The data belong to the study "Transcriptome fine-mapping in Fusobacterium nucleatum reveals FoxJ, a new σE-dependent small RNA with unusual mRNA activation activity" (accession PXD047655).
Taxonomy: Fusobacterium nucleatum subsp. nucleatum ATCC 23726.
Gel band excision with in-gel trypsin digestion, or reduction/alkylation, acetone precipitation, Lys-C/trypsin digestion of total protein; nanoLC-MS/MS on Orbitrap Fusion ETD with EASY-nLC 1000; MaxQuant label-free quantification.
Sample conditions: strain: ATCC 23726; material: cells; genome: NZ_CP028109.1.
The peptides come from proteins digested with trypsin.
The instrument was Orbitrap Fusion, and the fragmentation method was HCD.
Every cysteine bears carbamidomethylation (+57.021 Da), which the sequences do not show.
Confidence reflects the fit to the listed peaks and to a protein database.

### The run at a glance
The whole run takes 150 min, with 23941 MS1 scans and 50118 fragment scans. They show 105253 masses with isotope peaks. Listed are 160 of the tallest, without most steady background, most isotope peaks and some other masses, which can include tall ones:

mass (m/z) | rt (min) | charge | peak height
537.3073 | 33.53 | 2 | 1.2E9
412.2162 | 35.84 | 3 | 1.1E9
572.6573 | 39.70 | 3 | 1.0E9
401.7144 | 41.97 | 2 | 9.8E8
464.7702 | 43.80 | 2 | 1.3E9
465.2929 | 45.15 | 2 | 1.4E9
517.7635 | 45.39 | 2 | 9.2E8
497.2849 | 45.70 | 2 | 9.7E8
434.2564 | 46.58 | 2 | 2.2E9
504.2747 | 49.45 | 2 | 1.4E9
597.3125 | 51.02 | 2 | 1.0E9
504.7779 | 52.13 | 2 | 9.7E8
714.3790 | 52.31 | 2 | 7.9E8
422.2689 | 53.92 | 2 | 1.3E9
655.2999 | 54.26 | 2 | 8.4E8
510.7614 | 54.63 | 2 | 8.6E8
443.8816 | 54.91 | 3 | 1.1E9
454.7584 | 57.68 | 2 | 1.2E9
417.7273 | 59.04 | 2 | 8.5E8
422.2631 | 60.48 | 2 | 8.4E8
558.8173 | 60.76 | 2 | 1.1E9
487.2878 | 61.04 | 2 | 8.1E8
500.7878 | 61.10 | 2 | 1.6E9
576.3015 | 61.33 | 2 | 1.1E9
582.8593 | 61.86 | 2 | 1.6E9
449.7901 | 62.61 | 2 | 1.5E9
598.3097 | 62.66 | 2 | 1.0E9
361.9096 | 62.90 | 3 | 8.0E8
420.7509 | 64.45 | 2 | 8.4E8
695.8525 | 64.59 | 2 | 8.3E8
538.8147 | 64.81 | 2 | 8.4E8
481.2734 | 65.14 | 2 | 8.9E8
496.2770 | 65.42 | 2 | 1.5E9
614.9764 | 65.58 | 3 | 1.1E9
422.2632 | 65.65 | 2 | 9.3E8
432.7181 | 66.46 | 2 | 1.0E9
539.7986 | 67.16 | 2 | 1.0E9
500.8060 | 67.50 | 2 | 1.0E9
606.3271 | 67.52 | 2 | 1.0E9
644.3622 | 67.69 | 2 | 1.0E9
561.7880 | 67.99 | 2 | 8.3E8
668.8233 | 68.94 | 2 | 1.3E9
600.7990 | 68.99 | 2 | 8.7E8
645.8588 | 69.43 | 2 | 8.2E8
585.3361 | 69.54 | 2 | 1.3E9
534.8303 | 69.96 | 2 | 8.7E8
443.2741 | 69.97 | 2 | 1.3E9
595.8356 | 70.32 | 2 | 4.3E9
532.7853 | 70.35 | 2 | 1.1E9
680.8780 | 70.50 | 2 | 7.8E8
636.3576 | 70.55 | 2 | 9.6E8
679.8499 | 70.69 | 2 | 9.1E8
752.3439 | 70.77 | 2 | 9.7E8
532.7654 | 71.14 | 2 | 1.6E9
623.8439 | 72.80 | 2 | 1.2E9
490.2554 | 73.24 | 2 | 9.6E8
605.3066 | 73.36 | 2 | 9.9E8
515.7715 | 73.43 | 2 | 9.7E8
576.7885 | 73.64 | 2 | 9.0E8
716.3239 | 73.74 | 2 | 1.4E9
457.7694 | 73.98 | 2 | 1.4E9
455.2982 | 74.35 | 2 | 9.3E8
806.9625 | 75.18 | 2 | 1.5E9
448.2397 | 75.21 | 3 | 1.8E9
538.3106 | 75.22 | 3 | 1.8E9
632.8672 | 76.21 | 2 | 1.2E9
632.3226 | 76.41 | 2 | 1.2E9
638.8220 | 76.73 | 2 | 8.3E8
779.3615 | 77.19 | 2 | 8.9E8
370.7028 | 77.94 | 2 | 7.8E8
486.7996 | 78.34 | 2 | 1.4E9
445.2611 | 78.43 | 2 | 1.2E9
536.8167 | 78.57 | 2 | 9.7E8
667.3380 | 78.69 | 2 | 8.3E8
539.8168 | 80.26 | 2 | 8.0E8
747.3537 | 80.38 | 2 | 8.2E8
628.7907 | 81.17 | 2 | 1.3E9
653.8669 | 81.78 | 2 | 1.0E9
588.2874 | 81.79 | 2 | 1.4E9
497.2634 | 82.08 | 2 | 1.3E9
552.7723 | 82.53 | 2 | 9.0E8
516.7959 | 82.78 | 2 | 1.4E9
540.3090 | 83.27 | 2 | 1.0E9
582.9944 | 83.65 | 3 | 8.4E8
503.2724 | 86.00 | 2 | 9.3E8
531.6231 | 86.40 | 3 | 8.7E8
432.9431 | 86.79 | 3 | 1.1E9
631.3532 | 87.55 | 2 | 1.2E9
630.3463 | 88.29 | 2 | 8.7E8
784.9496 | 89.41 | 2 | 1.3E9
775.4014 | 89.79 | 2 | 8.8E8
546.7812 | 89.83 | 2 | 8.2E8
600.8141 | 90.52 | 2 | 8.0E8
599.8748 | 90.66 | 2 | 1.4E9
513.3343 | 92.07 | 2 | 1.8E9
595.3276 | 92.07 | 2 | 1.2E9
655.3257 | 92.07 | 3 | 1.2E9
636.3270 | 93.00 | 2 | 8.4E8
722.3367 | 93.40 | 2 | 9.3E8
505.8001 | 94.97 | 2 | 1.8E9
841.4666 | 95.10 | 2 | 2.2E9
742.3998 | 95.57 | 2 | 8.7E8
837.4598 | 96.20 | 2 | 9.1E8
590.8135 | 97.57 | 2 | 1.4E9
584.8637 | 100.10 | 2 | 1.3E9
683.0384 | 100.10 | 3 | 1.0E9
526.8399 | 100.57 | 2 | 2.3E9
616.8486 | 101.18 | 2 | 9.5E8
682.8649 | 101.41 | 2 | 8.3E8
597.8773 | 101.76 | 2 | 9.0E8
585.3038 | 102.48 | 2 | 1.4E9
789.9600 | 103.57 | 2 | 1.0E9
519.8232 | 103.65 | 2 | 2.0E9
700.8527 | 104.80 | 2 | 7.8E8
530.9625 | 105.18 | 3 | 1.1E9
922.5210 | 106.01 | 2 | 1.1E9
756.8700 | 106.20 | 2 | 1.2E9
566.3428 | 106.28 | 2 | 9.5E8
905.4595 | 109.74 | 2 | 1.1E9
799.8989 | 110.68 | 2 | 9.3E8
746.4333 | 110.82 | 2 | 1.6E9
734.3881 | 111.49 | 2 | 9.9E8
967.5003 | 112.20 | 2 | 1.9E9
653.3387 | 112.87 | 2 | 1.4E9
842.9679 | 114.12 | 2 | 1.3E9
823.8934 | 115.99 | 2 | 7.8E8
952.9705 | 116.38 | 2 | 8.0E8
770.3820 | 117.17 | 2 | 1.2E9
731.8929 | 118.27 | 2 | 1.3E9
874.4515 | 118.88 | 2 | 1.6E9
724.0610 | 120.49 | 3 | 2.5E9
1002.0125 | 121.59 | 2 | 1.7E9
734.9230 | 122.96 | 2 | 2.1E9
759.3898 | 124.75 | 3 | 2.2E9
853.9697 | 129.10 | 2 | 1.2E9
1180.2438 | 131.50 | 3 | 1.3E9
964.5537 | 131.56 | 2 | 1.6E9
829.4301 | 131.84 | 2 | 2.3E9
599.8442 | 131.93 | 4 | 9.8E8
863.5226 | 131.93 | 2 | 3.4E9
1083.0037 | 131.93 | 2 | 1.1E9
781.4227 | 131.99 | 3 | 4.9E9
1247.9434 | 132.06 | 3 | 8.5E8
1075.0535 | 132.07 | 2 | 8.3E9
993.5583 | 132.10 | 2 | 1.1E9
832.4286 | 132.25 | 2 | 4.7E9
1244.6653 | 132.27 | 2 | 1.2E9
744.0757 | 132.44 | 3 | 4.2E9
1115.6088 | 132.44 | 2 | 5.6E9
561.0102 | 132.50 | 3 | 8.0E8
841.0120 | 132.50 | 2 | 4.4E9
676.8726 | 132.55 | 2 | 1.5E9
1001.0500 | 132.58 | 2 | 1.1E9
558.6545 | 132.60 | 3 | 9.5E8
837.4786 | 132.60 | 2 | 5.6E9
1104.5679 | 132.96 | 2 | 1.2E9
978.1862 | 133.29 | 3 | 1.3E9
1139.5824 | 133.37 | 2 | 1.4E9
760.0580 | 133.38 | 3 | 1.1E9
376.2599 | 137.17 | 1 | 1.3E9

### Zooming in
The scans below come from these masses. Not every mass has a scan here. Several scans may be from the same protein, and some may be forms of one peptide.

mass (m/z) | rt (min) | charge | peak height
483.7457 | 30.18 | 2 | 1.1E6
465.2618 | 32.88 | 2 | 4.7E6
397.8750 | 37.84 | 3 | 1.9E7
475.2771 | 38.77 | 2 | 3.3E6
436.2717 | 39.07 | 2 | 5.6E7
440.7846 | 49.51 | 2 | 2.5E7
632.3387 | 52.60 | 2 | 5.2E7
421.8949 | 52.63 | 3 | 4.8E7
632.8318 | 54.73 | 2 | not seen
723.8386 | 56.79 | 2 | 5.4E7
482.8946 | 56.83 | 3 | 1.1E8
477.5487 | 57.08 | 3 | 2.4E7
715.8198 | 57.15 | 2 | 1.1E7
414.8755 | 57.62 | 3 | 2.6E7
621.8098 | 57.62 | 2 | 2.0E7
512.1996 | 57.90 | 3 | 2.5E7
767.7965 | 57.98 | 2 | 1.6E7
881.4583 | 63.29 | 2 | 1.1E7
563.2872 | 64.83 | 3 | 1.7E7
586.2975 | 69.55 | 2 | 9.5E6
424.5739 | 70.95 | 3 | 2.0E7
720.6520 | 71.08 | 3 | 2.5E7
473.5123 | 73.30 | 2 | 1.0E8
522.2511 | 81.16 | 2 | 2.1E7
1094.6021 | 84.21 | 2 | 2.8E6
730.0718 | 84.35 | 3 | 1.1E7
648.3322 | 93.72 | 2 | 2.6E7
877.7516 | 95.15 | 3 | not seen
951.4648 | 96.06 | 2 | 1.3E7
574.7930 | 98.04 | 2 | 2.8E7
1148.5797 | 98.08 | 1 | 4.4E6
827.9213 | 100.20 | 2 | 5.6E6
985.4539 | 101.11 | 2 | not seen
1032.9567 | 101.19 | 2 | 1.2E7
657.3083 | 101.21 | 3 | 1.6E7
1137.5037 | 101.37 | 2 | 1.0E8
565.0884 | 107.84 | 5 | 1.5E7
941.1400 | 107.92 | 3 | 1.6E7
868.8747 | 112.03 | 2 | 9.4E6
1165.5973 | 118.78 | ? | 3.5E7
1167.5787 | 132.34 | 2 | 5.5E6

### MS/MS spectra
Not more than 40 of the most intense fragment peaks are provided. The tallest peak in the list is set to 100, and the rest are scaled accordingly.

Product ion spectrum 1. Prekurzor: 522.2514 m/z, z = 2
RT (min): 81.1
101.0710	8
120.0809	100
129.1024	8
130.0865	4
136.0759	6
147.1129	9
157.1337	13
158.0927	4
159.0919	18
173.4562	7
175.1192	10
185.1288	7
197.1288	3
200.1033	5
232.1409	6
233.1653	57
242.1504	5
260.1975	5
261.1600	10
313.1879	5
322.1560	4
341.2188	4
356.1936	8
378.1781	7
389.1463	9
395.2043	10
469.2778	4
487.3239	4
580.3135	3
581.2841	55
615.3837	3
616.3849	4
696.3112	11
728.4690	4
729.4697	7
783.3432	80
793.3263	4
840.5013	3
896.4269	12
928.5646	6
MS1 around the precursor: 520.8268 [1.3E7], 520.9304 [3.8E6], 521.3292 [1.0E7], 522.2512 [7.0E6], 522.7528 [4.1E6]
Fragment matches:
* 175.1192 = y1 +R
* 232.1409 = y2 +G
* 395.2043 = y3 +Y
* 581.2841 = y4 +W
* 696.3112 = y5 +D
* 783.3432 = y6 +S
* 896.4269 = y7 +L
* 261.1600 = b2 +FL
* 158.0927 = y1-NH3
* 378.1781 = y3-NH3
* 233.1653 = a2
* 389.1463 = int SDW
* 120.0809 = immonium F
* 136.0759 = immonium Y
* 159.0919 = immonium W
Proposed peptide: FLSDWYGR (prob. 99%)
Likely also present: IAQLQNLIK/2 at m/z 520.83, with y1 147.1129, b2 185.1288, y2 260.1975, b3 313.1879, y4 487.3239, y5 615.3837, y6 728.4690

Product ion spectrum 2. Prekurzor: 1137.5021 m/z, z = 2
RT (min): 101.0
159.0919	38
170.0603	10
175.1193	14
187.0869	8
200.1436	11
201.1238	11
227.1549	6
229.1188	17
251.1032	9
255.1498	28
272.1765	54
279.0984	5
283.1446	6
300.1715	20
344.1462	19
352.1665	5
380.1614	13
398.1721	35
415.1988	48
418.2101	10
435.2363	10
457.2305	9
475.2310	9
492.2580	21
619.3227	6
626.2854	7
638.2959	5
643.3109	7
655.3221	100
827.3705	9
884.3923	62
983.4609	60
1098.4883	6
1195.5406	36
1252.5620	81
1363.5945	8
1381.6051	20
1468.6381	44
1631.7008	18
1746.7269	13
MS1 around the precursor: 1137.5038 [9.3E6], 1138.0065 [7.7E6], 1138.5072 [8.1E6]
Fragment matches:
* 175.1193 = y1 +R
* 435.2363 = y3 +PY
* 492.2580 = y4 +G
* 655.3221 = y5 +Y
* 827.3705 = y7 +GD
* 884.3923 = y8 +G
* 983.4609 = y9 +V
* 1098.4883 = y10 +D
* 1195.5406 = y11 +P
* 1252.5620 = y12 +G
* 1381.6051 = y13 +E
* 1468.6381 = y14 +S
* 1631.7008 = y15 +Y
* 1746.7269 = y16 +D
* 300.1715 = b2 +WL
* 415.1988 = b3 +D
* 643.3109 = b5 +LD
* 418.2101 = y3-NH3
* 475.2310 = y4-NH3
* 638.2959 = y5-NH3
* 1363.5945 = y13-H2O
* 272.1765 = a2
* 201.1238 = int LD-CO
* 229.1188 = int LD
* 251.1032 = int YS
* 279.0984 = int DY
* 344.1462 = int DLD
* 457.2305 = int LDLD
* 159.0919 = immonium W
Proposed peptide: WLDLDYSEGPDVGGDYGPYR (prob. 99%)

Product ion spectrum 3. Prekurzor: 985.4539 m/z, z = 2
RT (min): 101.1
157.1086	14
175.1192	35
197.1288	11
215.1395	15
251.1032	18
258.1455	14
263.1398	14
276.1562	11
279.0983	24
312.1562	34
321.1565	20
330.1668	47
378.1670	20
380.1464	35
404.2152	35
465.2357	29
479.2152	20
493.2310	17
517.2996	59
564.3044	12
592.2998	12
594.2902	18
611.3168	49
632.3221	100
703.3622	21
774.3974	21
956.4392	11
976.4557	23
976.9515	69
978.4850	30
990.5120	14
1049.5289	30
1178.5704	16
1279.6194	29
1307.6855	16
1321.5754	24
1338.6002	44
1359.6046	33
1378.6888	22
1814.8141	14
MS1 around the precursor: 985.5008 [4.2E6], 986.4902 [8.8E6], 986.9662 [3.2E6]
Fragment matches:
* 175.1192 = y1 +R
* 632.3221 = y4 +FFY
* 1359.6046 = y10
* 611.3168 = b5
* 1338.6002 = b11
* 157.1086 = y1-H2O
* 321.1565 = y2-NH3
* 594.2902 = b5-NH3
* 1321.5754 = b11-NH3
* 976.4557 = prec-H2O(2+)
* 976.9515 = prec-NH3(2+)
* 380.1464 = int DYT
Proposed peptide: RPIEDYTSFNDFFYR (prob. 60%)

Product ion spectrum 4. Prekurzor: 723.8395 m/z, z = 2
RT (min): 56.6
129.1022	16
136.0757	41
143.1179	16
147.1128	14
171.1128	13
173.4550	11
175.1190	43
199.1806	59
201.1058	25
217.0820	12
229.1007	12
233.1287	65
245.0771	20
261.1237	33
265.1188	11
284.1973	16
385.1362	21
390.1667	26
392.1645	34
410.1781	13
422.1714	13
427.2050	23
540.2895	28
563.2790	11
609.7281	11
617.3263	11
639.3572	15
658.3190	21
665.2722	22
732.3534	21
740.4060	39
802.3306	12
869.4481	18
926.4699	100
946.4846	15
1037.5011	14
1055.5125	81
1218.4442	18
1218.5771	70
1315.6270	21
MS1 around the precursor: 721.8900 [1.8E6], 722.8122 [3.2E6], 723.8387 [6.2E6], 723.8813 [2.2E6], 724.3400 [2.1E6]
Fragment matches:
* 175.1190 = y1 +R
* 427.2050 = y3 +HD
* 540.2895 = y4 +I
* 639.3572 = y5 +V
* 740.4060 = y6 +T
* 869.4481 = y7 +E
* 926.4699 = y8 +G
* 1055.5125 = y9 +E
* 1218.5771 = y10 +Y
* 1315.6270 = y11 +P
* 658.3190 = y11(2+)
* 229.1007 = b2 +MP
* 392.1645 = b3 +Y
* 410.1781 = y3-NH3
* 1037.5011 = y9-H2O
* 201.1058 = a2
* 233.1287 = int PY-CO
* 261.1237 = int PY
* 390.1667 = int PYE
* 136.0757 = immonium Y
Proposed peptide: MPYEGETVIHDR (prob. 99%)
Likely also present: LIGDDEHGWCDK/2 at m/z 722.81, with y1 147.1128, b3 284.1973, y3 422.1714, y5 665.2722, y6 802.3306, y10 1218.4442

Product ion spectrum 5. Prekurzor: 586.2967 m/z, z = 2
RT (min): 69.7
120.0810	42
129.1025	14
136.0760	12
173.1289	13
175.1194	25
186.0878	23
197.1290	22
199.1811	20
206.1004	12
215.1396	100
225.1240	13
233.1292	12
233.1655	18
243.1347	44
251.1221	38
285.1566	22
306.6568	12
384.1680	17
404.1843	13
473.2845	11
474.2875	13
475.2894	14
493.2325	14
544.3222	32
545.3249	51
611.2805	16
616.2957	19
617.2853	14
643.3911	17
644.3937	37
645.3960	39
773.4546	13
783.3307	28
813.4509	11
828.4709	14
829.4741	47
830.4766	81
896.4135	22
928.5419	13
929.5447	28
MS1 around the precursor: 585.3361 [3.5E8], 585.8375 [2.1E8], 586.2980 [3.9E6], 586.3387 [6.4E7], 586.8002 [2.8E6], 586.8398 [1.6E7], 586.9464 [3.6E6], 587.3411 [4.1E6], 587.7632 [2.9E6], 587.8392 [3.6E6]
Relative to scan 1, the neutral mass is about 128.09 Da heavier. The peaks in common include that scan's y1, y6 and y7.
Fragment matches:
* 175.1194 = y1 +R
* 783.3307 = y6
* 896.4135 = y7 +L
* 120.0810 = immonium F
* 136.0760 = immonium Y
Proposed peptide: KFLSDWYGR (prob. 90%)
Likely also present: ELVGQVAANIR/2 at m/z 585.34, with b2 243.1347, y4 473.2845, y5 544.3222, y6 643.3911, y8 828.4709

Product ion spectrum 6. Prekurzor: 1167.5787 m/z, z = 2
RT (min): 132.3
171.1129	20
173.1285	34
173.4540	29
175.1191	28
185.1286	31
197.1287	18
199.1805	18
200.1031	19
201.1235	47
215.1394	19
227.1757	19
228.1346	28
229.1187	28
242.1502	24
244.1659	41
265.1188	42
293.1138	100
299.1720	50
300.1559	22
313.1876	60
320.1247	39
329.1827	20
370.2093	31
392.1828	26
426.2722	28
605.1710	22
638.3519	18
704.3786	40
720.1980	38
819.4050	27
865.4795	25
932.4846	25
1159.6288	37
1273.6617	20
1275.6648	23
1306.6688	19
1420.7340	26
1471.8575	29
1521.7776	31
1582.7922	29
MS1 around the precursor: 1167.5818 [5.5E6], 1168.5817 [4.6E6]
Fragment matches:
* 638.3519 = y5
* 865.4795 = y8 +GGI
* 320.1247 = b3 +FGD
* 1306.6688 = y13-H2O
* 1420.7340 = y14-NH3
Proposed peptide: FGDIAMFDIGATMVGGIVQTYK (prob. 60%)

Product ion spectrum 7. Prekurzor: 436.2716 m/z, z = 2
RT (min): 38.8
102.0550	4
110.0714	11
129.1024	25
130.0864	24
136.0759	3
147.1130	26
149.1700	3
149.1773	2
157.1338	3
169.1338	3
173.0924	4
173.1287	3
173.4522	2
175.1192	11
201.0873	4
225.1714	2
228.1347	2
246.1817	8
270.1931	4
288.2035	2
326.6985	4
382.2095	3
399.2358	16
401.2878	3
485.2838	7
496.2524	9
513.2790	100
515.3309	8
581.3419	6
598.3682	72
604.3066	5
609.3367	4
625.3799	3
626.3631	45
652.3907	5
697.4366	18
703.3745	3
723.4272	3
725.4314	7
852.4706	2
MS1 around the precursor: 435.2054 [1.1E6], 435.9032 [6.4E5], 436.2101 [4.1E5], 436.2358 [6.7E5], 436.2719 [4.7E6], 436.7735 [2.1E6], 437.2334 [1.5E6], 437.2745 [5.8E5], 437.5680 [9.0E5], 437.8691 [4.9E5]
Fragment matches:
* 147.1130 = y1 +K
* 246.1817 = y2 +V
* 270.1931 = b2 +RI
* 399.2358 = b3 +E
* 513.2790 = b4 +N
* 626.3631 = b5 +I
* 725.4314 = b6 +V
* 129.1024 = y1-H2O
* 130.0864 = y1-NH3
* 382.2095 = b3-NH3
* 496.2524 = b4-NH3
* 609.3367 = b5-NH3
* 485.2838 = a4
* 598.3682 = a5
* 697.4366 = a6
* 228.1347 = int NI
* 102.0550 = immonium E
Proposed peptide: RIENIVK (prob. 98%)
Likely also present: KAEEEAHNLIR/3 at m/z 437.23, with y1 175.1192, y2 288.2035, y3 401.2878, y4 515.3309, y5 652.3907, y6 723.4272, y7 852.4706

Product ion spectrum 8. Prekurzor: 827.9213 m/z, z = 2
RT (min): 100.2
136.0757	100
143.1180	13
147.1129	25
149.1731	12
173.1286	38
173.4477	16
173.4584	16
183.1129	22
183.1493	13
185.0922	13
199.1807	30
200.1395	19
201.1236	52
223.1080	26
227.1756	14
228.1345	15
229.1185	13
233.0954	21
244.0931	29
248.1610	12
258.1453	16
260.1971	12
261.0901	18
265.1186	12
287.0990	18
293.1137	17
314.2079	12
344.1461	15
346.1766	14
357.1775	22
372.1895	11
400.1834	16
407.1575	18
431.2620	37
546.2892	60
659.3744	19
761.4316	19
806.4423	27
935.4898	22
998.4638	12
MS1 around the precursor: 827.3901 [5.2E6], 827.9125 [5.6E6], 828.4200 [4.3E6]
Fragment matches: none made
Proposed peptide: unassigned

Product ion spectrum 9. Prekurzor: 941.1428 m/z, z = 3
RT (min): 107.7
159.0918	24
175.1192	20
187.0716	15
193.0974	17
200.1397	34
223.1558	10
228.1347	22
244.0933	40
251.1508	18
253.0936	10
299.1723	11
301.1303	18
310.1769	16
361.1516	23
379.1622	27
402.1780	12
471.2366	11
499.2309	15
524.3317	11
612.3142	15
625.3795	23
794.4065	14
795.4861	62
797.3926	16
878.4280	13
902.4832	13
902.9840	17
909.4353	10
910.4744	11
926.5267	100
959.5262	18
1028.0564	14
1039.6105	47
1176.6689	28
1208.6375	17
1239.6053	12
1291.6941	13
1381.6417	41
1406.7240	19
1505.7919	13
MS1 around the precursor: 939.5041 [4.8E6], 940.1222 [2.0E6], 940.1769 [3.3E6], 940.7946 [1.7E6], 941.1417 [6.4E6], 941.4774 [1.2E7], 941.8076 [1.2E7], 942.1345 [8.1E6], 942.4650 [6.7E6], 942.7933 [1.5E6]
Fragment matches:
* 175.1192 = y1 +R
* 524.3317 = y4 +HVI
* 625.3795 = y5 +T
* 795.4861 = y7 +GI
* 926.5267 = y8 +M
* 1039.6105 = y9 +L
* 1176.6689 = y10 +H
* 1291.6941 = y11 +D
* 1406.7240 = y12 +D
* 1505.7919 = y13 +V
* 902.4832 = y16(2+) +ANI
* 187.0716 = b2 +AD
* 244.0933 = b3 +G
* 200.1397 = int NI-CO
* 223.1558 = int HL-CO
* 228.1347 = int NI
* 251.1508 = int HL
* 253.0936 = int DH
* 299.1723 = int LAN
* 301.1303 = int YH
* 402.1780 = int TYH
* 499.2309 = int PTYH
* 612.3142 = int PTYHL
* 902.9840 = y16(2+) M+1
Proposed peptide: ADGYPTYHLANIVDDHLMGITHVIR (prob. 99%)

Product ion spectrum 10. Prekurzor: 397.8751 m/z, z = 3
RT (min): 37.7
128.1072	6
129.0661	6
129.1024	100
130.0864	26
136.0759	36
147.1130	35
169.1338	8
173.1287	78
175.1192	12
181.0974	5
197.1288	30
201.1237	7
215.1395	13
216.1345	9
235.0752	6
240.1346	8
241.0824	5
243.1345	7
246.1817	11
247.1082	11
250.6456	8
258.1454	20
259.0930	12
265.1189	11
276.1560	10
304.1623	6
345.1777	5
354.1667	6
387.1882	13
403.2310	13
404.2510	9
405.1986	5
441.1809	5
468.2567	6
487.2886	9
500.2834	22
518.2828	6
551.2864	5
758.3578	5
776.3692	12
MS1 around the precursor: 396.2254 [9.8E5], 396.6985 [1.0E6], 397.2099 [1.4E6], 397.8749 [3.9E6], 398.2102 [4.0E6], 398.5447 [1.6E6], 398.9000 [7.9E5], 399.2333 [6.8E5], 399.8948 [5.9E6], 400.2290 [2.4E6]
Fragment matches:
* 147.1130 = y1 +K
* 276.1560 = y2 +E
* 405.1986 = y3 +E
* 518.2828 = y4 +I
* 776.3692 = y6 +EE
* 201.1237 = b2 +SL
* 129.1024 = y1-H2O
* 130.0864 = y1-NH3
* 258.1454 = y2-H2O
* 387.1882 = y3-H2O
* 758.3578 = y6-H2O
* 173.1287 = a2
* 345.1777 = int SKE
Proposed peptide: SLSKEEIEEK (prob. 99%)

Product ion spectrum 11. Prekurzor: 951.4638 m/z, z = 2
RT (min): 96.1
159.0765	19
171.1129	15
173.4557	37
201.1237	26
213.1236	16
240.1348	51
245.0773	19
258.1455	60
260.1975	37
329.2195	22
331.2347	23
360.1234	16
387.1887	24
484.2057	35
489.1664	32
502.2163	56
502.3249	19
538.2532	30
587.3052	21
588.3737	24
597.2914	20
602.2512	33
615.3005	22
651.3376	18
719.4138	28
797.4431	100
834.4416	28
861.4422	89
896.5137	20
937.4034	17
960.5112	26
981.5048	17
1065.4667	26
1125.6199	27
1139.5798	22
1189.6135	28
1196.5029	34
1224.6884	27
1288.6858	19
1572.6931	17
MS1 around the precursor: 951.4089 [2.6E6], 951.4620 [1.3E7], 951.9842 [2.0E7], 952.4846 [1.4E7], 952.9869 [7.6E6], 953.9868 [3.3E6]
Fragment matches:
* 260.1975 = y2 +LK
* 331.2347 = y3 +A
* 937.4034 = b8
* 1065.4667 = b9 +Q
* 1196.5029 = b10 +M
Proposed peptide: NRYTEGSEQMIFDALK (prob. 90%)

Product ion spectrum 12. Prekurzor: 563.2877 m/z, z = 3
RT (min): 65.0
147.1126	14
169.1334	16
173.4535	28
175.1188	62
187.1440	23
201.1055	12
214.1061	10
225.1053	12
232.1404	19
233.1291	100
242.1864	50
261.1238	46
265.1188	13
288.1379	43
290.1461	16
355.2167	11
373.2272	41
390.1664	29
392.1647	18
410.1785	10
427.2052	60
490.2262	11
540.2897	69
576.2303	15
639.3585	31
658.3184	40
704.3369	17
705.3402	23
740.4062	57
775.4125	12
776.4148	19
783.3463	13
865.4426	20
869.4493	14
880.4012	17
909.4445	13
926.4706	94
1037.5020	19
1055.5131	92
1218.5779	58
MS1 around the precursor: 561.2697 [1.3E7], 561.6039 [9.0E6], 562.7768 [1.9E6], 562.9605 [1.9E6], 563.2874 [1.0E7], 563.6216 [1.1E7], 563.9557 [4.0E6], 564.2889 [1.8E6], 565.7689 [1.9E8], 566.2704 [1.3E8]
Against scan 4, the neutral mass is about 241.18 Da heavier. Shared peaks include that scan's y4, y5, y6, y7, y8, y9, y10 and y11(2+).
Fragment matches:
* 175.1188 = y1 +R
* 290.1461 = y2 +D
* 427.2052 = y3 +H
* 214.1061 = y3(2+)
* 540.2897 = y4 +I
* 639.3585 = y5 +V
* 740.4062 = y6 +T
* 869.4493 = y7 +E
* 926.4706 = y8 +G
* 1055.5131 = y9 +E
* 1218.5779 = y10 +Y
* 658.3184 = y11(2+) +P
* 242.1864 = b2 +LK
* 373.2272 = b3 +M
* 410.1785 = y3-NH3
* 909.4445 = y8-NH3
* 1037.5020 = y9-H2O
* 355.2167 = b3-H2O
* 233.1291 = int PY-CO
* 261.1238 = int PY
* 390.1664 = int PYE
* 392.1647 = int MPY
* 576.2303 = int PYEGE
Proposed peptide: LKMPYEGETVIHDR (prob. 99%)

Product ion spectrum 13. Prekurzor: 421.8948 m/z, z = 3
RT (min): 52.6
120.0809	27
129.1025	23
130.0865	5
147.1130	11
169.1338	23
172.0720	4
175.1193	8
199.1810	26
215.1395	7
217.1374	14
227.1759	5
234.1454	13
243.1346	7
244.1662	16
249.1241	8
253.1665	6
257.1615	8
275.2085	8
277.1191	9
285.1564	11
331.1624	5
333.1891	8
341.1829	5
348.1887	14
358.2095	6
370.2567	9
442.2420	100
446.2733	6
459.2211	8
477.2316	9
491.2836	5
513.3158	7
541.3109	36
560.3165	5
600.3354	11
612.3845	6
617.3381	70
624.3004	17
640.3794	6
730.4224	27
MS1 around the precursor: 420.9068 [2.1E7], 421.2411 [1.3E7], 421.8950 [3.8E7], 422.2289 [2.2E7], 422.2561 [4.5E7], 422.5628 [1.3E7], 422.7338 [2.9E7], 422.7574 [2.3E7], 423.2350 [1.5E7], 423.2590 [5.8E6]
Fragment matches:
* 147.1130 = y1 +K
* 234.1454 = y2 +S
* 348.1887 = y3 +N
* 477.2316 = y4 +E
* 624.3004 = y5 +F
* 442.2420 = b4
* 541.3109 = b5 +V
* 640.3794 = b6 +V
* 129.1025 = y1-H2O
* 130.0865 = y1-NH3
* 331.1624 = y3-NH3
* 459.2211 = y4-H2O
* 253.1665 = b2-NH3
* 513.3158 = a5
* 612.3845 = a6
* 249.1241 = int FE-CO
* 277.1191 = int FE
* 120.0809 = immonium F
Proposed peptide: LRGDVVFENSK (prob. 99%)
Likely also present: ILGNIASR/2 at m/z 422.26, with y1 175.1193, b2 227.1759, y3 333.1891, y4 446.2733, y5 560.3165, y6 617.3381, y7 730.4224

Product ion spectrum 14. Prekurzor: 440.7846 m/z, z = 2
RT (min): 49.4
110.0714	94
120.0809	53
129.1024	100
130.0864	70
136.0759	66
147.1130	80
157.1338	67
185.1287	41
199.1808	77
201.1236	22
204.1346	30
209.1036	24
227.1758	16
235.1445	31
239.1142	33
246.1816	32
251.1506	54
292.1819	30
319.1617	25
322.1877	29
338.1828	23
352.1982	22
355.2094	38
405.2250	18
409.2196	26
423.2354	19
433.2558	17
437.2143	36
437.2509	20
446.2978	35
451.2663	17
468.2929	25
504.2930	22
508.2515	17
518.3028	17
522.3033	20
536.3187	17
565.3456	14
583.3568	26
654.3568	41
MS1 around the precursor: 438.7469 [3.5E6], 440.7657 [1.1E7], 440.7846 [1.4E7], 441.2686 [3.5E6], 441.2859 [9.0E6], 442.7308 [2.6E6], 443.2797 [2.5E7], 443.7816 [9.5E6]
Fragment matches:
* 147.1130 = y1 +K
* 246.1816 = y2 +V
* 446.2978 = y4 +TV
* 583.3568 = y5 +H
* 292.1819 = y5(2+)
* 185.1287 = b2 +LA
* 536.3187 = b5 +LHT
* 129.1024 = y1-H2O
* 130.0864 = y1-NH3
* 565.3456 = y5-H2O
* 157.1338 = a2
* 322.1877 = int ALH
* 338.1828 = int HTV
* 352.1982 = int LHT
* 423.2354 = int ALHT
* 437.2509 = int HTVV
* 451.2663 = int LHTV
* 110.0714 = immonium H
Proposed peptide: LALHTVVK (prob. 99%)

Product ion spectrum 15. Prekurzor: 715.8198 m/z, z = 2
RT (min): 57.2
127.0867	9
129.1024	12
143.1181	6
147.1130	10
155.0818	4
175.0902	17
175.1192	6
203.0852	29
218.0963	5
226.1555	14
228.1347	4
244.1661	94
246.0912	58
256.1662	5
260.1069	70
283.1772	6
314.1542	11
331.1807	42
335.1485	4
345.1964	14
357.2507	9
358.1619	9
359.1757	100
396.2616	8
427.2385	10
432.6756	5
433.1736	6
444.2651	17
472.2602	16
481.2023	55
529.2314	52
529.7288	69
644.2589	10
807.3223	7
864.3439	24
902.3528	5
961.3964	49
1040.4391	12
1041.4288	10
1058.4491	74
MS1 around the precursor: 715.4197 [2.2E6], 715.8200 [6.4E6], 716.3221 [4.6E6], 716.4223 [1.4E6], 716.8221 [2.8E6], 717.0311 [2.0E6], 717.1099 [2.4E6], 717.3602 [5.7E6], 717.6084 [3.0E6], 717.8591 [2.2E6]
Fragment matches:
* 175.1192 = y1 +R
* 335.1485 = y2 +C
* 529.2314 = y4 +GH
* 644.2589 = y5 +D
* 807.3223 = y6 +Y
* 864.3439 = y7 +G
* 432.6756 = y7(2+)
* 961.3964 = y8 +P
* 481.2023 = y8(2+)
* 1058.4491 = y9 +P
* 529.7288 = y9(2+)
* 203.0852 = b2 +AM
* 260.1069 = b3 +G
* 1040.4391 = y9-H2O
* 1041.4288 = y9-NH3
* 175.0902 = a2
* 127.0867 = int PG-CO
* 155.0818 = int PG
* 433.1736 = int PGYD
Proposed peptide: AMGLPPGYDGHCR (prob. 99%)

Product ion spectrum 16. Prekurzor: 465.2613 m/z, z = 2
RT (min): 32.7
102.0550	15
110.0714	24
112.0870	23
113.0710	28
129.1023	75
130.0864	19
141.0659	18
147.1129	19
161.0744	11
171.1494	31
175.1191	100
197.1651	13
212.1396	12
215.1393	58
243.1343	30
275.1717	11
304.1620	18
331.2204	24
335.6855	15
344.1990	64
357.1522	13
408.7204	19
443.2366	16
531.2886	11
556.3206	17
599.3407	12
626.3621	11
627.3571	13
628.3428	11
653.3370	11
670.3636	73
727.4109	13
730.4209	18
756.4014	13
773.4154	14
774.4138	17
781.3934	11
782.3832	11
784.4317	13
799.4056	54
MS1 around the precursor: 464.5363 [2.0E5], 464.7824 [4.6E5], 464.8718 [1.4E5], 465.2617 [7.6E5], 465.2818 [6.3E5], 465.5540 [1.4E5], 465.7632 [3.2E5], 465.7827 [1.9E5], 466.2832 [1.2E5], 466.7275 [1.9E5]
Fragment matches:
* 175.1191 = y1 +R
* 304.1620 = y2 +E
* 344.1990 = y5(2+) +NLR
* 408.7204 = y6(2+) +E
* 243.1343 = b2 +LE
* 626.3621 = b5 +NLR
* 443.2366 = y3-NH3
* 556.3206 = y4-NH3
* 670.3636 = y5-NH3
* 335.6855 = y5-NH3(2+)
* 799.4056 = y6-NH3
* 215.1393 = a2
* 102.0550 = immonium E
* 112.0870 = immonium R-NH3
Proposed peptide: LENLRER (prob. 80%)

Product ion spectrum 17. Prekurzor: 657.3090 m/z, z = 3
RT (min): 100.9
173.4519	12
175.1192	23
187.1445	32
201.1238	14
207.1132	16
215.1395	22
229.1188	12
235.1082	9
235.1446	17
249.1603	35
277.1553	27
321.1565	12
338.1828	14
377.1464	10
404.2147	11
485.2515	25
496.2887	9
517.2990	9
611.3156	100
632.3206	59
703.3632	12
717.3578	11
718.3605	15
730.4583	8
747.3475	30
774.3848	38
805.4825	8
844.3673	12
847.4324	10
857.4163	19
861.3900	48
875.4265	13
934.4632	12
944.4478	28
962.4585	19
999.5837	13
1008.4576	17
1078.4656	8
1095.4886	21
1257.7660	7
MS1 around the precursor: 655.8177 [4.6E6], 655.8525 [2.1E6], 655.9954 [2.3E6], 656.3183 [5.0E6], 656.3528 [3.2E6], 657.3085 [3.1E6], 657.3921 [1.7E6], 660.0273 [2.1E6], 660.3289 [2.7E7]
Fragment matches:
* 175.1192 = y1 +R
* 338.1828 = y2 +Y
* 485.2515 = y3 +F
* 632.3206 = y4 +F
* 747.3475 = y5 +D
* 861.3900 = y6 +N
* 1008.4576 = y7 +F
* 1095.4886 = y8 +S
* 496.2887 = b4
* 611.3156 = b5 +D
* 774.3848 = b6 +Y
* 875.4265 = b7 +T
* 962.4585 = b8 +S
* 321.1565 = y2-NH3
* 844.3673 = y6-NH3
* 1078.4656 = y8-NH3
* 857.4163 = b7-H2O
* 944.4478 = b8-H2O
* 847.4324 = a7
* 934.4632 = a8
* 207.1132 = int SF-CO
* 235.1082 = int SF
* 377.1464 = int FND
Proposed peptide: RPIEDYTSFNDFFYR (prob. 99%)

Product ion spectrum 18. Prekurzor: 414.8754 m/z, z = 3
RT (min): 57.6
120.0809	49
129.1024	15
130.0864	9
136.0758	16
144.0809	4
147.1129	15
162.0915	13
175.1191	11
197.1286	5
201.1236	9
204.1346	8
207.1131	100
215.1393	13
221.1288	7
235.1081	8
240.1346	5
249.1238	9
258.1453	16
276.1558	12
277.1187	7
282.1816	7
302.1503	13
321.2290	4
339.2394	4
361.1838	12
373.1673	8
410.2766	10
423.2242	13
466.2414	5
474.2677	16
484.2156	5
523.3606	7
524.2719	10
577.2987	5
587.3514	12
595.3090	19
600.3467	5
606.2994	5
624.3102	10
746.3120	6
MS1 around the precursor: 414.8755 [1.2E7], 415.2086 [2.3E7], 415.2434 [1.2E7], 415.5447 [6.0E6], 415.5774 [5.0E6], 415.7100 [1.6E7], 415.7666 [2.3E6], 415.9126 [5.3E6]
Fragment matches:
* 147.1129 = y1 +K
* 204.1346 = y2 +G
* 595.3090 = y5 +DLY
* 129.1024 = y1-H2O
* 130.0864 = y1-NH3
* 577.2987 = y5-H2O
* 484.2156 = b4-NH3
* 746.3120 = b6-NH3
* 373.1673 = b6-H2O(2+)
* 120.0809 = immonium F
* 136.0758 = immonium Y
Proposed peptide: QSERFDLYGK (prob. 90%)

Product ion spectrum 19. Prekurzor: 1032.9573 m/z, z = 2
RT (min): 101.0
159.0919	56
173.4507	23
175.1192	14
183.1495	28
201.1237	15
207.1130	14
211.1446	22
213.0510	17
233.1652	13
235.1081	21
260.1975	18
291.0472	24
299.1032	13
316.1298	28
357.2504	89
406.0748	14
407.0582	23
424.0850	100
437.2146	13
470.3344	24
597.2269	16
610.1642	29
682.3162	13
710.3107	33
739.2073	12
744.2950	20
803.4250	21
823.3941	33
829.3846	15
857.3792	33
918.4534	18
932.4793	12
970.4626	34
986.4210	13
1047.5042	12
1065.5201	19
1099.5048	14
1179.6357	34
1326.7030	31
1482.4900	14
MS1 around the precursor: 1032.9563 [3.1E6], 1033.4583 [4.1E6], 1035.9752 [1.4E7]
Fragment matches: none made
Proposed peptide: no reliable match

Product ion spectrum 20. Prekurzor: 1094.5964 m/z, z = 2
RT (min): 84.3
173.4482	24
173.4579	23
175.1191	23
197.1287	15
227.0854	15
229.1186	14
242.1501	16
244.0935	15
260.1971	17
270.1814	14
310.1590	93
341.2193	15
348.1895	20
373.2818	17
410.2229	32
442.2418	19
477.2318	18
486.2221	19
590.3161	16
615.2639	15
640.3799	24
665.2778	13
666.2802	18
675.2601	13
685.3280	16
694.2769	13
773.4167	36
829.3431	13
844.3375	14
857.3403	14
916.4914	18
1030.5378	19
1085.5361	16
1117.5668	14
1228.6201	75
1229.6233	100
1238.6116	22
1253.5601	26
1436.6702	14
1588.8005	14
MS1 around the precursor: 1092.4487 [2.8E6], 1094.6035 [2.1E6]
Fragment matches:
* 260.1971 = y2 +LK
* 373.2818 = y3 +L
* 442.2418 = b4
* 640.3799 = b6 +VV
* 916.4914 = b8 +FE
* 1030.5378 = b9 +N
* 1117.5668 = b10 +S
* 1588.8005 = b14
* 341.2193 = int QVL
Proposed peptide: LRGDVVFENSKIDDQVLLK (prob. 90%)

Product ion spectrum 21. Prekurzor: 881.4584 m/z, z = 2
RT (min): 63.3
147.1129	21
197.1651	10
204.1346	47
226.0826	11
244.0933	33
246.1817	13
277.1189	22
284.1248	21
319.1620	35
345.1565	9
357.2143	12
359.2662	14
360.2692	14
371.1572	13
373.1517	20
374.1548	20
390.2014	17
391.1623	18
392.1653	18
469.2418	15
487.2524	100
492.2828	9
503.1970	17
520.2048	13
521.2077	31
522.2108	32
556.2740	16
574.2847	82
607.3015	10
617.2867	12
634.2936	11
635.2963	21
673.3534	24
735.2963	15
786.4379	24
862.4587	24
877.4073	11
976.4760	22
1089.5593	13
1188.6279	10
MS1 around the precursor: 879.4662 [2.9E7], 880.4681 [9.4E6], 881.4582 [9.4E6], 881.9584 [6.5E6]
Fragment matches:
* 147.1129 = y1 +K
* 204.1346 = y2 +G
* 319.1620 = y3 +D
* 390.2014 = y4 +A
* 487.2524 = y5 +P
* 574.2847 = y6 +S
* 673.3534 = y7 +V
* 786.4379 = y8 +I
* 357.2143 = b3 +KID
* 877.4073 = b7
* 976.4760 = b8 +V
* 1089.5593 = b9 +I
* 1188.6279 = b10 +V
* 469.2418 = y5-H2O
* 556.2740 = y6-H2O
* 226.0826 = int NE-H2O
* 244.0933 = int NE
* 284.1248 = int PAD
* 371.1572 = int SPAD
Proposed peptide: KIDYNENVIVSPADGK (prob. 99%)

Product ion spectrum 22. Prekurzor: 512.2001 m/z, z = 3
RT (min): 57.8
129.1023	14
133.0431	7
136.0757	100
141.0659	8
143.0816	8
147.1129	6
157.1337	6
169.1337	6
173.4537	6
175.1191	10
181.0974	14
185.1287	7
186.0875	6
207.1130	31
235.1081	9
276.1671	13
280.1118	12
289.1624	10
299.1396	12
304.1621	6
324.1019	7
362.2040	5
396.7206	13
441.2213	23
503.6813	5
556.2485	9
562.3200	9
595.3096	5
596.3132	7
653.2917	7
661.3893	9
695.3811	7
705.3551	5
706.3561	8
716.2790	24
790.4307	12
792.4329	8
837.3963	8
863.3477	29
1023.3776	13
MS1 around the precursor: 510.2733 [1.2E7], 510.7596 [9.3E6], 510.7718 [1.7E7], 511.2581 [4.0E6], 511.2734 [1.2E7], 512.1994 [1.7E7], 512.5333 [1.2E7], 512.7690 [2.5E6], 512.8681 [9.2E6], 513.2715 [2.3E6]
Fragment matches:
* 175.1191 = y1 +R
* 304.1621 = y2 +E
* 441.2213 = y3 +H
* 556.2485 = y4 +D
* 716.2790 = y5 +C
* 863.3477 = y6 +F
* 1023.3776 = y7 +C
* 186.0875 = b3 +GGA
* 503.6813 = y7-NH3(2+)
* 207.1130 = int AY-CO
* 235.1081 = int AY
* 324.1019 = int YC
* 133.0431 = immonium C(cam)
* 136.0757 = immonium Y
Proposed peptide: GGAYYCFCDHER (prob. 99%)

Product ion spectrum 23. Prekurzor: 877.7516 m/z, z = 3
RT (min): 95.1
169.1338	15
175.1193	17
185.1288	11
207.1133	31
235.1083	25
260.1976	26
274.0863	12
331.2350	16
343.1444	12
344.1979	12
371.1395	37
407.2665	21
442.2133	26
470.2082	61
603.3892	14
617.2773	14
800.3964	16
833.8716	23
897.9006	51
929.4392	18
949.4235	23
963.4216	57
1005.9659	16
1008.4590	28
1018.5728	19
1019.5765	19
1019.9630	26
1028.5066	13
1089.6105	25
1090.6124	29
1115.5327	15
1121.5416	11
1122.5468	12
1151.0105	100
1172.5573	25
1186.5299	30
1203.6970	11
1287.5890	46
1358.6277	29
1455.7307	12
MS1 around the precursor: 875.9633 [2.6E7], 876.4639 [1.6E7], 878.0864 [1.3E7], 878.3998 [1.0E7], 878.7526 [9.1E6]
Fragment matches:
* 260.1976 = y2 +LK
* 331.2350 = y3 +A
* 833.8716 = b14(2+)
* 897.9006 = b15(2+) +Q
* 963.4216 = b16(2+) +M
* 1019.9630 = b17(2+) +I
* 1151.0105 = b19(2+) +FD
* 1186.5299 = b20(2+) +A
Proposed peptide: IEDTDRNRYTEGSEQMIFDALK (prob. 90%)

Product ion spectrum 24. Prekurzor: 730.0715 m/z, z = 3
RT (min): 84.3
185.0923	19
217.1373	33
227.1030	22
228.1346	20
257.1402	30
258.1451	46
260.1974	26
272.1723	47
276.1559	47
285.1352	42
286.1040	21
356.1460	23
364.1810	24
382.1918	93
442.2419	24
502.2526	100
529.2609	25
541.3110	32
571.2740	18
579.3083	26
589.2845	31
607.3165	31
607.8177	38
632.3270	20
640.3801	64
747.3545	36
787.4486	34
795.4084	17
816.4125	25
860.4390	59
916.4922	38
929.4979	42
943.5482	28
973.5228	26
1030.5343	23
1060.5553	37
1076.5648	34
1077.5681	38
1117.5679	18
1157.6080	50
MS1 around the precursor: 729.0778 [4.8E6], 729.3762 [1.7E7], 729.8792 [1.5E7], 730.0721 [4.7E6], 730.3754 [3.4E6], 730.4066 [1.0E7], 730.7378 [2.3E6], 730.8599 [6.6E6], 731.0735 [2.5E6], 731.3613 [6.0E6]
The same neutral mass as scan 20, at another charge and at about the same time. Shared peaks include scan 20's b4, b6, b8, b9, b10 and y2.
Fragment matches:
* 260.1974 = y2 +LK
* 943.5482 = y8
* 442.2419 = b4
* 541.3110 = b5 +V
* 640.3801 = b6 +V
* 787.4486 = b7 +F
* 916.4922 = b8 +E
* 1030.5343 = b9 +N
* 1117.5679 = b10 +S
Proposed peptide: LRGDVVFENSKIDDQVLLK (prob. 99%)
Likely also present: MIHFINLSPEEK/2 at m/z 729.38, with y2 276.1559, b3 382.1918, y4 502.2526, b4 529.2609, y5 589.2845, y7 816.4125, y8 929.4979, y9 1076.5648

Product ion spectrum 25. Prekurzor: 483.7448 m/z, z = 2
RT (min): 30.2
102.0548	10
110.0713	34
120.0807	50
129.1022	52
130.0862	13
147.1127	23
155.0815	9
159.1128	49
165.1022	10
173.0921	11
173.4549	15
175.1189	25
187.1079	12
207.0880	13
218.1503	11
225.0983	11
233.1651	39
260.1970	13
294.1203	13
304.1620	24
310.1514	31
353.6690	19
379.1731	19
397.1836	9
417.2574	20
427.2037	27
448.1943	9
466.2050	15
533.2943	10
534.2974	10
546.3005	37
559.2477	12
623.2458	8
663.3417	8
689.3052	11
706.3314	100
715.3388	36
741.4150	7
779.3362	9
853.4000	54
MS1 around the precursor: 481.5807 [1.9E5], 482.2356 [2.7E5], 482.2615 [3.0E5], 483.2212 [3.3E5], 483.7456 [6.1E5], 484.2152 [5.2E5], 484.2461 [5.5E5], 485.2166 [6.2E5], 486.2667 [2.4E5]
Fragment matches:
* 175.1189 = y1 +R
* 417.2574 = y3 +NK
* 546.3005 = y4 +E
* 706.3314 = y5 +C
* 353.6690 = y5(2+)
* 853.4000 = y6 +F
* 427.2037 = y6(2+)
* 689.3052 = y5-NH3
* 233.1651 = a2
* 102.0548 = immonium E
* 120.0807 = immonium F
Proposed peptide: IFCENKR (prob. 99%)

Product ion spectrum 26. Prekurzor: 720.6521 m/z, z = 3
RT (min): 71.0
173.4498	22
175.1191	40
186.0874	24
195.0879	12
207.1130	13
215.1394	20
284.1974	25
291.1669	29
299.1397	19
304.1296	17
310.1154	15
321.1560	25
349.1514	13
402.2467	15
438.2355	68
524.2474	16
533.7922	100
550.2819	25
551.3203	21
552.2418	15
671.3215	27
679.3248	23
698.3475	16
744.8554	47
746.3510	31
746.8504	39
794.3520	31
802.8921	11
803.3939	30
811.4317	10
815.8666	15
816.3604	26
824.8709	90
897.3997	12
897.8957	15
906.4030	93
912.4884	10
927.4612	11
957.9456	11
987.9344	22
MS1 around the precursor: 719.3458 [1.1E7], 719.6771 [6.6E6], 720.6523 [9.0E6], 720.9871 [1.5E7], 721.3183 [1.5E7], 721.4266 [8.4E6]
Fragment matches:
* 175.1191 = y1 +R
* 402.2467 = y3 +NL
* 533.7922 = y8(2+)
* 671.3215 = y10(2+) +CD
* 744.8554 = y11(2+) +F
* 824.8709 = y12(2+) +C
* 906.4030 = y13(2+) +Y
* 987.9344 = y14(2+) +Y
* 186.0874 = b3 +GGA
* 349.1514 = b4 +Y
* 912.4884 = y7-NH3
* 815.8666 = y12-H2O(2+)
* 816.3604 = y12-NH3(2+)
* 897.3997 = y13-H2O(2+)
* 897.8957 = y13-NH3(2+)
* 321.1560 = a4
Proposed peptide: GGAYYCFCDHERLENLR (prob. 99%)

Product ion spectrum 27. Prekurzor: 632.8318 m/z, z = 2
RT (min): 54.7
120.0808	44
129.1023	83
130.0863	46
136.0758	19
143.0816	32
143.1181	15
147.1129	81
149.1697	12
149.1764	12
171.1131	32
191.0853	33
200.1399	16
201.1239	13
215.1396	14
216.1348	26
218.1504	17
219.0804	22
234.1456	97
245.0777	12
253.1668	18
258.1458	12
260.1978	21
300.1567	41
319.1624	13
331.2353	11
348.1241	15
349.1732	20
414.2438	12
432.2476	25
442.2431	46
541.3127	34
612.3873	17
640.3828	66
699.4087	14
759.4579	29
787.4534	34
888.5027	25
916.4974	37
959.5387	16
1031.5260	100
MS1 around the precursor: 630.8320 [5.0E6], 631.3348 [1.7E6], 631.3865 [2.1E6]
Compared with scan 13, this peptide measures about 0.99 Da heavier. The peaks in common include scan 13's b4, b5, b6, y1 and y2. Moved by the same mass: that scan's y3 to 349.1732.
Fragment matches:
* 147.1129 = y1 +K
* 234.1456 = y2 +S
* 349.1732 = y3 +N(deam)
* 442.2431 = b4
* 541.3127 = b5 +V
* 640.3828 = b6 +V
* 787.4534 = b7 +F
* 916.4974 = b8 +E
* 1031.5260 = b9 +N(deam)
* 129.1023 = y1-H2O
* 130.0863 = y1-NH3
* 216.1348 = y2-H2O
* 253.1668 = b2-NH3
* 612.3873 = a6
* 759.4579 = a7
* 888.5027 = a8
* 245.0777 = int EN(deam)
* 120.0808 = immonium F
Proposed peptide: LRGDVVFEN(deam)SK (prob. 99%)

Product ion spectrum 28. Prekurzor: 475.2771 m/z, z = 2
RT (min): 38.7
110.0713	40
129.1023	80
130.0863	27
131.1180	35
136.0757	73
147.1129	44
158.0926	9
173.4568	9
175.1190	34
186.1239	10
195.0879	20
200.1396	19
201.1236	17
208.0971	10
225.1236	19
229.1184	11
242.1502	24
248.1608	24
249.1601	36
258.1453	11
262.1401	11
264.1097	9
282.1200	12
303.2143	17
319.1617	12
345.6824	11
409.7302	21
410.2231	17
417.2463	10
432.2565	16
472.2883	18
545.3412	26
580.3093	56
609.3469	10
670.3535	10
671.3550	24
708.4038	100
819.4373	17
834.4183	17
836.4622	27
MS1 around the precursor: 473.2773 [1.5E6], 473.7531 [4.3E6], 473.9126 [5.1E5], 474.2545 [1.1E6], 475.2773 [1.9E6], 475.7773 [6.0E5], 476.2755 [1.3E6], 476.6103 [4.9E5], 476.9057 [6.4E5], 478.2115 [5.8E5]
Fragment matches:
* 147.1129 = y1 +K
* 303.2143 = y2 +R
* 432.2565 = y3 +E
* 545.3412 = y4 +I
* 708.4038 = y5 +Y
* 836.4622 = y6 +Q
* 242.1502 = b2 +IQ
* 129.1023 = y1-H2O
* 130.0863 = y1-NH3
* 819.4373 = y6-NH3
* 409.7302 = y6-H2O(2+)
* 410.2231 = y6-NH3(2+)
* 225.1236 = b2-NH3
* 136.0757 = immonium Y
Proposed peptide: IQYIERK (prob. 99%)

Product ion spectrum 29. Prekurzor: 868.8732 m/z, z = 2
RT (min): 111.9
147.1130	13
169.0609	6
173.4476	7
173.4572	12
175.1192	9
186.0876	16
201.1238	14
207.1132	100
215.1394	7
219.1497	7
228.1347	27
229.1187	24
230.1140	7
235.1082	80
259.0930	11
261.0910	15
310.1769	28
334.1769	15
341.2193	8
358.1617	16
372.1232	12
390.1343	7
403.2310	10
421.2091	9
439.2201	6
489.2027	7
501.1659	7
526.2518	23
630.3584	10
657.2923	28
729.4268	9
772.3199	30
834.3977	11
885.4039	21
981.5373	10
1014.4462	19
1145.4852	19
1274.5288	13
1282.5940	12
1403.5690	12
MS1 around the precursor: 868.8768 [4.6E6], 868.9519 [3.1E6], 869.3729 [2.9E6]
Fragment matches:
* 147.1130 = y1 +K
* 310.1769 = y2 +Y
* 439.2201 = y3 +E
* 526.2518 = y4 +S
* 657.2923 = y5 +M
* 772.3199 = y6 +D
* 885.4039 = y7 +I
* 1014.4462 = y8 +E
* 1145.4852 = y9 +M
* 1274.5288 = y10 +E
* 1403.5690 = y11 +E
* 235.1082 = b2 +SF
* 334.1769 = b3 +V
* 421.2091 = y3-H2O
* 207.1132 = a2
* 201.1238 = int VE-CO
* 229.1187 = int VE
* 259.0930 = int EE
* 261.0910 = int EM
* 358.1617 = int VEE
* 372.1232 = int EEM-H2O
* 390.1343 = int EEM
* 489.2027 = int VEEM
Proposed peptide: SFVEEMEIDMSEYK (prob. 99%)

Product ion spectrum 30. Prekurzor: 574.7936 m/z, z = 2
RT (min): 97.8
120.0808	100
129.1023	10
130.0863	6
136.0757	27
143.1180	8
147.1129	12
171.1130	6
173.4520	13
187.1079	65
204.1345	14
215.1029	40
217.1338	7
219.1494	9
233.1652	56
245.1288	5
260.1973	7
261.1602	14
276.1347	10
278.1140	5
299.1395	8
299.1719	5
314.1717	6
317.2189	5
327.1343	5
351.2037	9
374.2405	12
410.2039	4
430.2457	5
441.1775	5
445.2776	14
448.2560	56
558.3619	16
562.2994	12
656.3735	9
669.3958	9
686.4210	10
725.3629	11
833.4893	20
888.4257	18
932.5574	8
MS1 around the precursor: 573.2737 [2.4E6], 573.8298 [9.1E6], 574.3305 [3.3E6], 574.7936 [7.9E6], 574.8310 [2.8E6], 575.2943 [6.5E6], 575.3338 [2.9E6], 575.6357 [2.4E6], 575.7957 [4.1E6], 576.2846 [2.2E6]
Fragment matches:
* 147.1129 = y1 +K
* 204.1345 = y2 +G
* 351.2037 = y3 +F
* 448.2560 = y4 +P
* 562.2994 = y5 +N
* 725.3629 = y6 +Y
* 888.4257 = y7 +Y
* 261.1602 = b2 +FL
* 129.1023 = y1-H2O
* 130.0863 = y1-NH3
* 187.1079 = y2-NH3
* 430.2457 = y4-H2O
* 233.1652 = a2
* 217.1338 = int PF-CO
* 245.1288 = int PF
* 278.1140 = int YN
* 299.1395 = int YY-CO
* 327.1343 = int YY
* 441.1775 = int YYN
* 120.0808 = immonium F
* 136.0757 = immonium Y
Proposed peptide: FLYYNPFGK (prob. 99%)
Likely also present: DVVFQLAGGIK/2 at m/z 573.83, with b2 215.1029, y2 260.1973, b3 314.1717, y3 317.2189, y4 374.2405, y5 445.2776, y6 558.3619, y7 686.4210, y8 833.4893, y9 932.5574

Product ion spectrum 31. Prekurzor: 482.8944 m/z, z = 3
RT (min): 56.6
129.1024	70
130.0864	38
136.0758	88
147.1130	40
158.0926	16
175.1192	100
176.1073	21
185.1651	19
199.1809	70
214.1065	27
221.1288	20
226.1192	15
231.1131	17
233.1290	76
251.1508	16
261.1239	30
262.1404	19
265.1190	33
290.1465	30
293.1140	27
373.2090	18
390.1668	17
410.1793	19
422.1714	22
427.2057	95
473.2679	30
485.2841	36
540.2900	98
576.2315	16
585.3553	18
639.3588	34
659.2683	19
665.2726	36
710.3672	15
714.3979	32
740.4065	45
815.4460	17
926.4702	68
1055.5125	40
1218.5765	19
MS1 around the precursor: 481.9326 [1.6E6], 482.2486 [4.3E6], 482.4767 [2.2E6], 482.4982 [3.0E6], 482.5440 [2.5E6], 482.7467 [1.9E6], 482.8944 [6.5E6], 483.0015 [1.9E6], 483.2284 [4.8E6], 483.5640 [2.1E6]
The same neutral mass as scan 4, at another charge and at about the same time. The peaks in common include scan 4's y1, y3, y4, y5, y6, y8, y9 and y10.
Fragment matches:
* 175.1192 = y1 +R
* 290.1465 = y2 +D
* 427.2057 = y3 +H
* 214.1065 = y3(2+)
* 540.2900 = y4 +I
* 639.3588 = y5 +V
* 740.4065 = y6 +T
* 926.4702 = y8 +GE
* 1055.5125 = y9 +E
* 1218.5765 = y10 +Y
* 158.0926 = y1-NH3
* 410.1793 = y3-NH3
* 233.1290 = int PY-CO
* 251.1508 = int IH
* 261.1239 = int PY
* 265.1190 = int YE-CO
* 293.1140 = int YE
* 390.1668 = int PYE
* 576.2315 = int PYEGE
* 136.0758 = immonium Y
Proposed peptide: MPYEGETVIHDR (prob. 99%)

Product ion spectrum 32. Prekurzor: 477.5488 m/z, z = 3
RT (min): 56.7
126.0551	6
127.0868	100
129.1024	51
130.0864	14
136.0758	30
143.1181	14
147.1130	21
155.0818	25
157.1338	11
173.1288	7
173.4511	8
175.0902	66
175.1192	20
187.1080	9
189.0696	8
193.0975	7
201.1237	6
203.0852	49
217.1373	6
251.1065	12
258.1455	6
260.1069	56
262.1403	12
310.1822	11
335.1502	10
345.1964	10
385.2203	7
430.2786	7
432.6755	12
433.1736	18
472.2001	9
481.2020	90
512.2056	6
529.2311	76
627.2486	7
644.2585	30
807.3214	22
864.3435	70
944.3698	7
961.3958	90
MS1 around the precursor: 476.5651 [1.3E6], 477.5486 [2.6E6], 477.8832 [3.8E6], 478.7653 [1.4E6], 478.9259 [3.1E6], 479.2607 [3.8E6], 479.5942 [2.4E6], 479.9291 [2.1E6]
The same neutral mass as scan 15, in a different charge state. Shared peaks include that scan's y2, y4, y5, y6, y7, y7(2+), y8 and y8(2+).
Fragment matches:
* 175.1192 = y1 +R
* 335.1502 = y2 +C
* 529.2311 = y4 +GH
* 644.2585 = y5 +D
* 807.3214 = y6 +Y
* 864.3435 = y7 +G
* 432.6755 = y7(2+)
* 961.3958 = y8 +P
* 481.2020 = y8(2+)
* 203.0852 = b2 +AM
* 260.1069 = b3 +G
* 512.2056 = y4-NH3
* 944.3698 = y8-NH3
* 175.0902 = a2
* 127.0868 = int PG-CO
* 155.0818 = int PG
* 189.0696 = int MG
* 433.1736 = int PGYD
* 136.0758 = immonium Y
Proposed peptide: AMGLPPGYDGHCR (prob. 99%)

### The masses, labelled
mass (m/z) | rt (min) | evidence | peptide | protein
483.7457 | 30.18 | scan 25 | IFCENKR | psd
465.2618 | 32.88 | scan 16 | LENLRER (uncertain) | gltX, if the peptide is right
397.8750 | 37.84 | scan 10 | SLSKEEIEEK | gltX
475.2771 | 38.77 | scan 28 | IQYIERK | psd
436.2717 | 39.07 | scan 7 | RIENIVK | a variant or close relative of gltX
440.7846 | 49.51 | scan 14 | LALHTVVK | a variant or close relative of psd
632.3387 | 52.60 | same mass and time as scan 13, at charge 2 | LRGDVVFENSK | gltX
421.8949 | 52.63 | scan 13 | LRGDVVFENSK | gltX
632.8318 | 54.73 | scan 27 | LRGDVVFEN(deam)SK | gltX
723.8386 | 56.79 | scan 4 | MPYEGETVIHDR | gltX
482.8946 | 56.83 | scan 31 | MPYEGETVIHDR | gltX
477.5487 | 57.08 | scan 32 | AMGLPPGYDGHCR | gltX
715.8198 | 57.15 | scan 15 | AMGLPPGYDGHCR | gltX
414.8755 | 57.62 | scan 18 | QSERFDLYGK | gltX
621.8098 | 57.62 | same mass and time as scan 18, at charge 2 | QSERFDLYGK | gltX
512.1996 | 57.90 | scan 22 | GGAYYCFCDHER | gltX
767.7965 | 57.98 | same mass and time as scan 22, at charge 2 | GGAYYCFCDHER | gltX
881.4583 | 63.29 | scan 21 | KIDYNENVIVSPADGK | psd
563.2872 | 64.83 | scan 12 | LKMPYEGETVIHDR | gltX
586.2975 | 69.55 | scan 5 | KFLSDWYGR | psd
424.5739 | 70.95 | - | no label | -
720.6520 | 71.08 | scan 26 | GGAYYCFCDHERLENLR | gltX
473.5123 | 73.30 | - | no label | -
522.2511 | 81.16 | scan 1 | FLSDWYGR | psd
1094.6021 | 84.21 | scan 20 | LRGDVVFENSKIDDQVLLK | gltX
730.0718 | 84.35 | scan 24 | LRGDVVFENSKIDDQVLLK | gltX
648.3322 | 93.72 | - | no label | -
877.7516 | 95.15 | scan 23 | IEDTDRNRYTEGSEQMIFDALK | gltX
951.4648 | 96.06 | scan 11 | NRYTEGSEQMIFDALK | gltX
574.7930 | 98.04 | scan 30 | FLYYNPFGK | psd
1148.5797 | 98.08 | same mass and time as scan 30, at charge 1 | FLYYNPFGK | psd
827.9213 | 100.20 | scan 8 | no label | -
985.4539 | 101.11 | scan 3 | RPIEDYTSFNDFFYR (uncertain) | a variant or close relative of psd, if the peptide is right
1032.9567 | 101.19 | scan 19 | no label | -
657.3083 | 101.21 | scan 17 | RPIEDYTSFNDFFYR | a variant or close relative of psd
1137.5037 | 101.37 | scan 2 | WLDLDYSEGPDVGGDYGPYR | gltX
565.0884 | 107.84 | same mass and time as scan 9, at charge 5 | ADGYPTYHLANIVDDHLMGITHVIR | gltX
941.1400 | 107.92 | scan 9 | ADGYPTYHLANIVDDHLMGITHVIR | gltX
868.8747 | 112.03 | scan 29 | SFVEEMEIDMSEYK | psd
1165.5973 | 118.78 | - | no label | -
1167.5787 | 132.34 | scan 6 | FGDIAMFDIGATMVGGIVQTYK (uncertain) | psd, if the peptide is right

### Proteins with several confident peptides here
- Scans 1, 5, 14, 17, 21, 25, 28, 29 and 30: 9 peptides of Phosphatidylserine decarboxylase proenzyme (psd, Q8RGF2) or of its close relatives. Scans 3 and 6 may belong here too.
- Scans 2, 4, 7, 9, 10, 11, 12, 13, 15, 18, 20, 22, 23, 24, 26, 27, 31 and 32: 14 peptides of Glutamate--tRNA ligase (gltX, Q8RDZ8) or of its close relatives. Scan 16 may belong here too.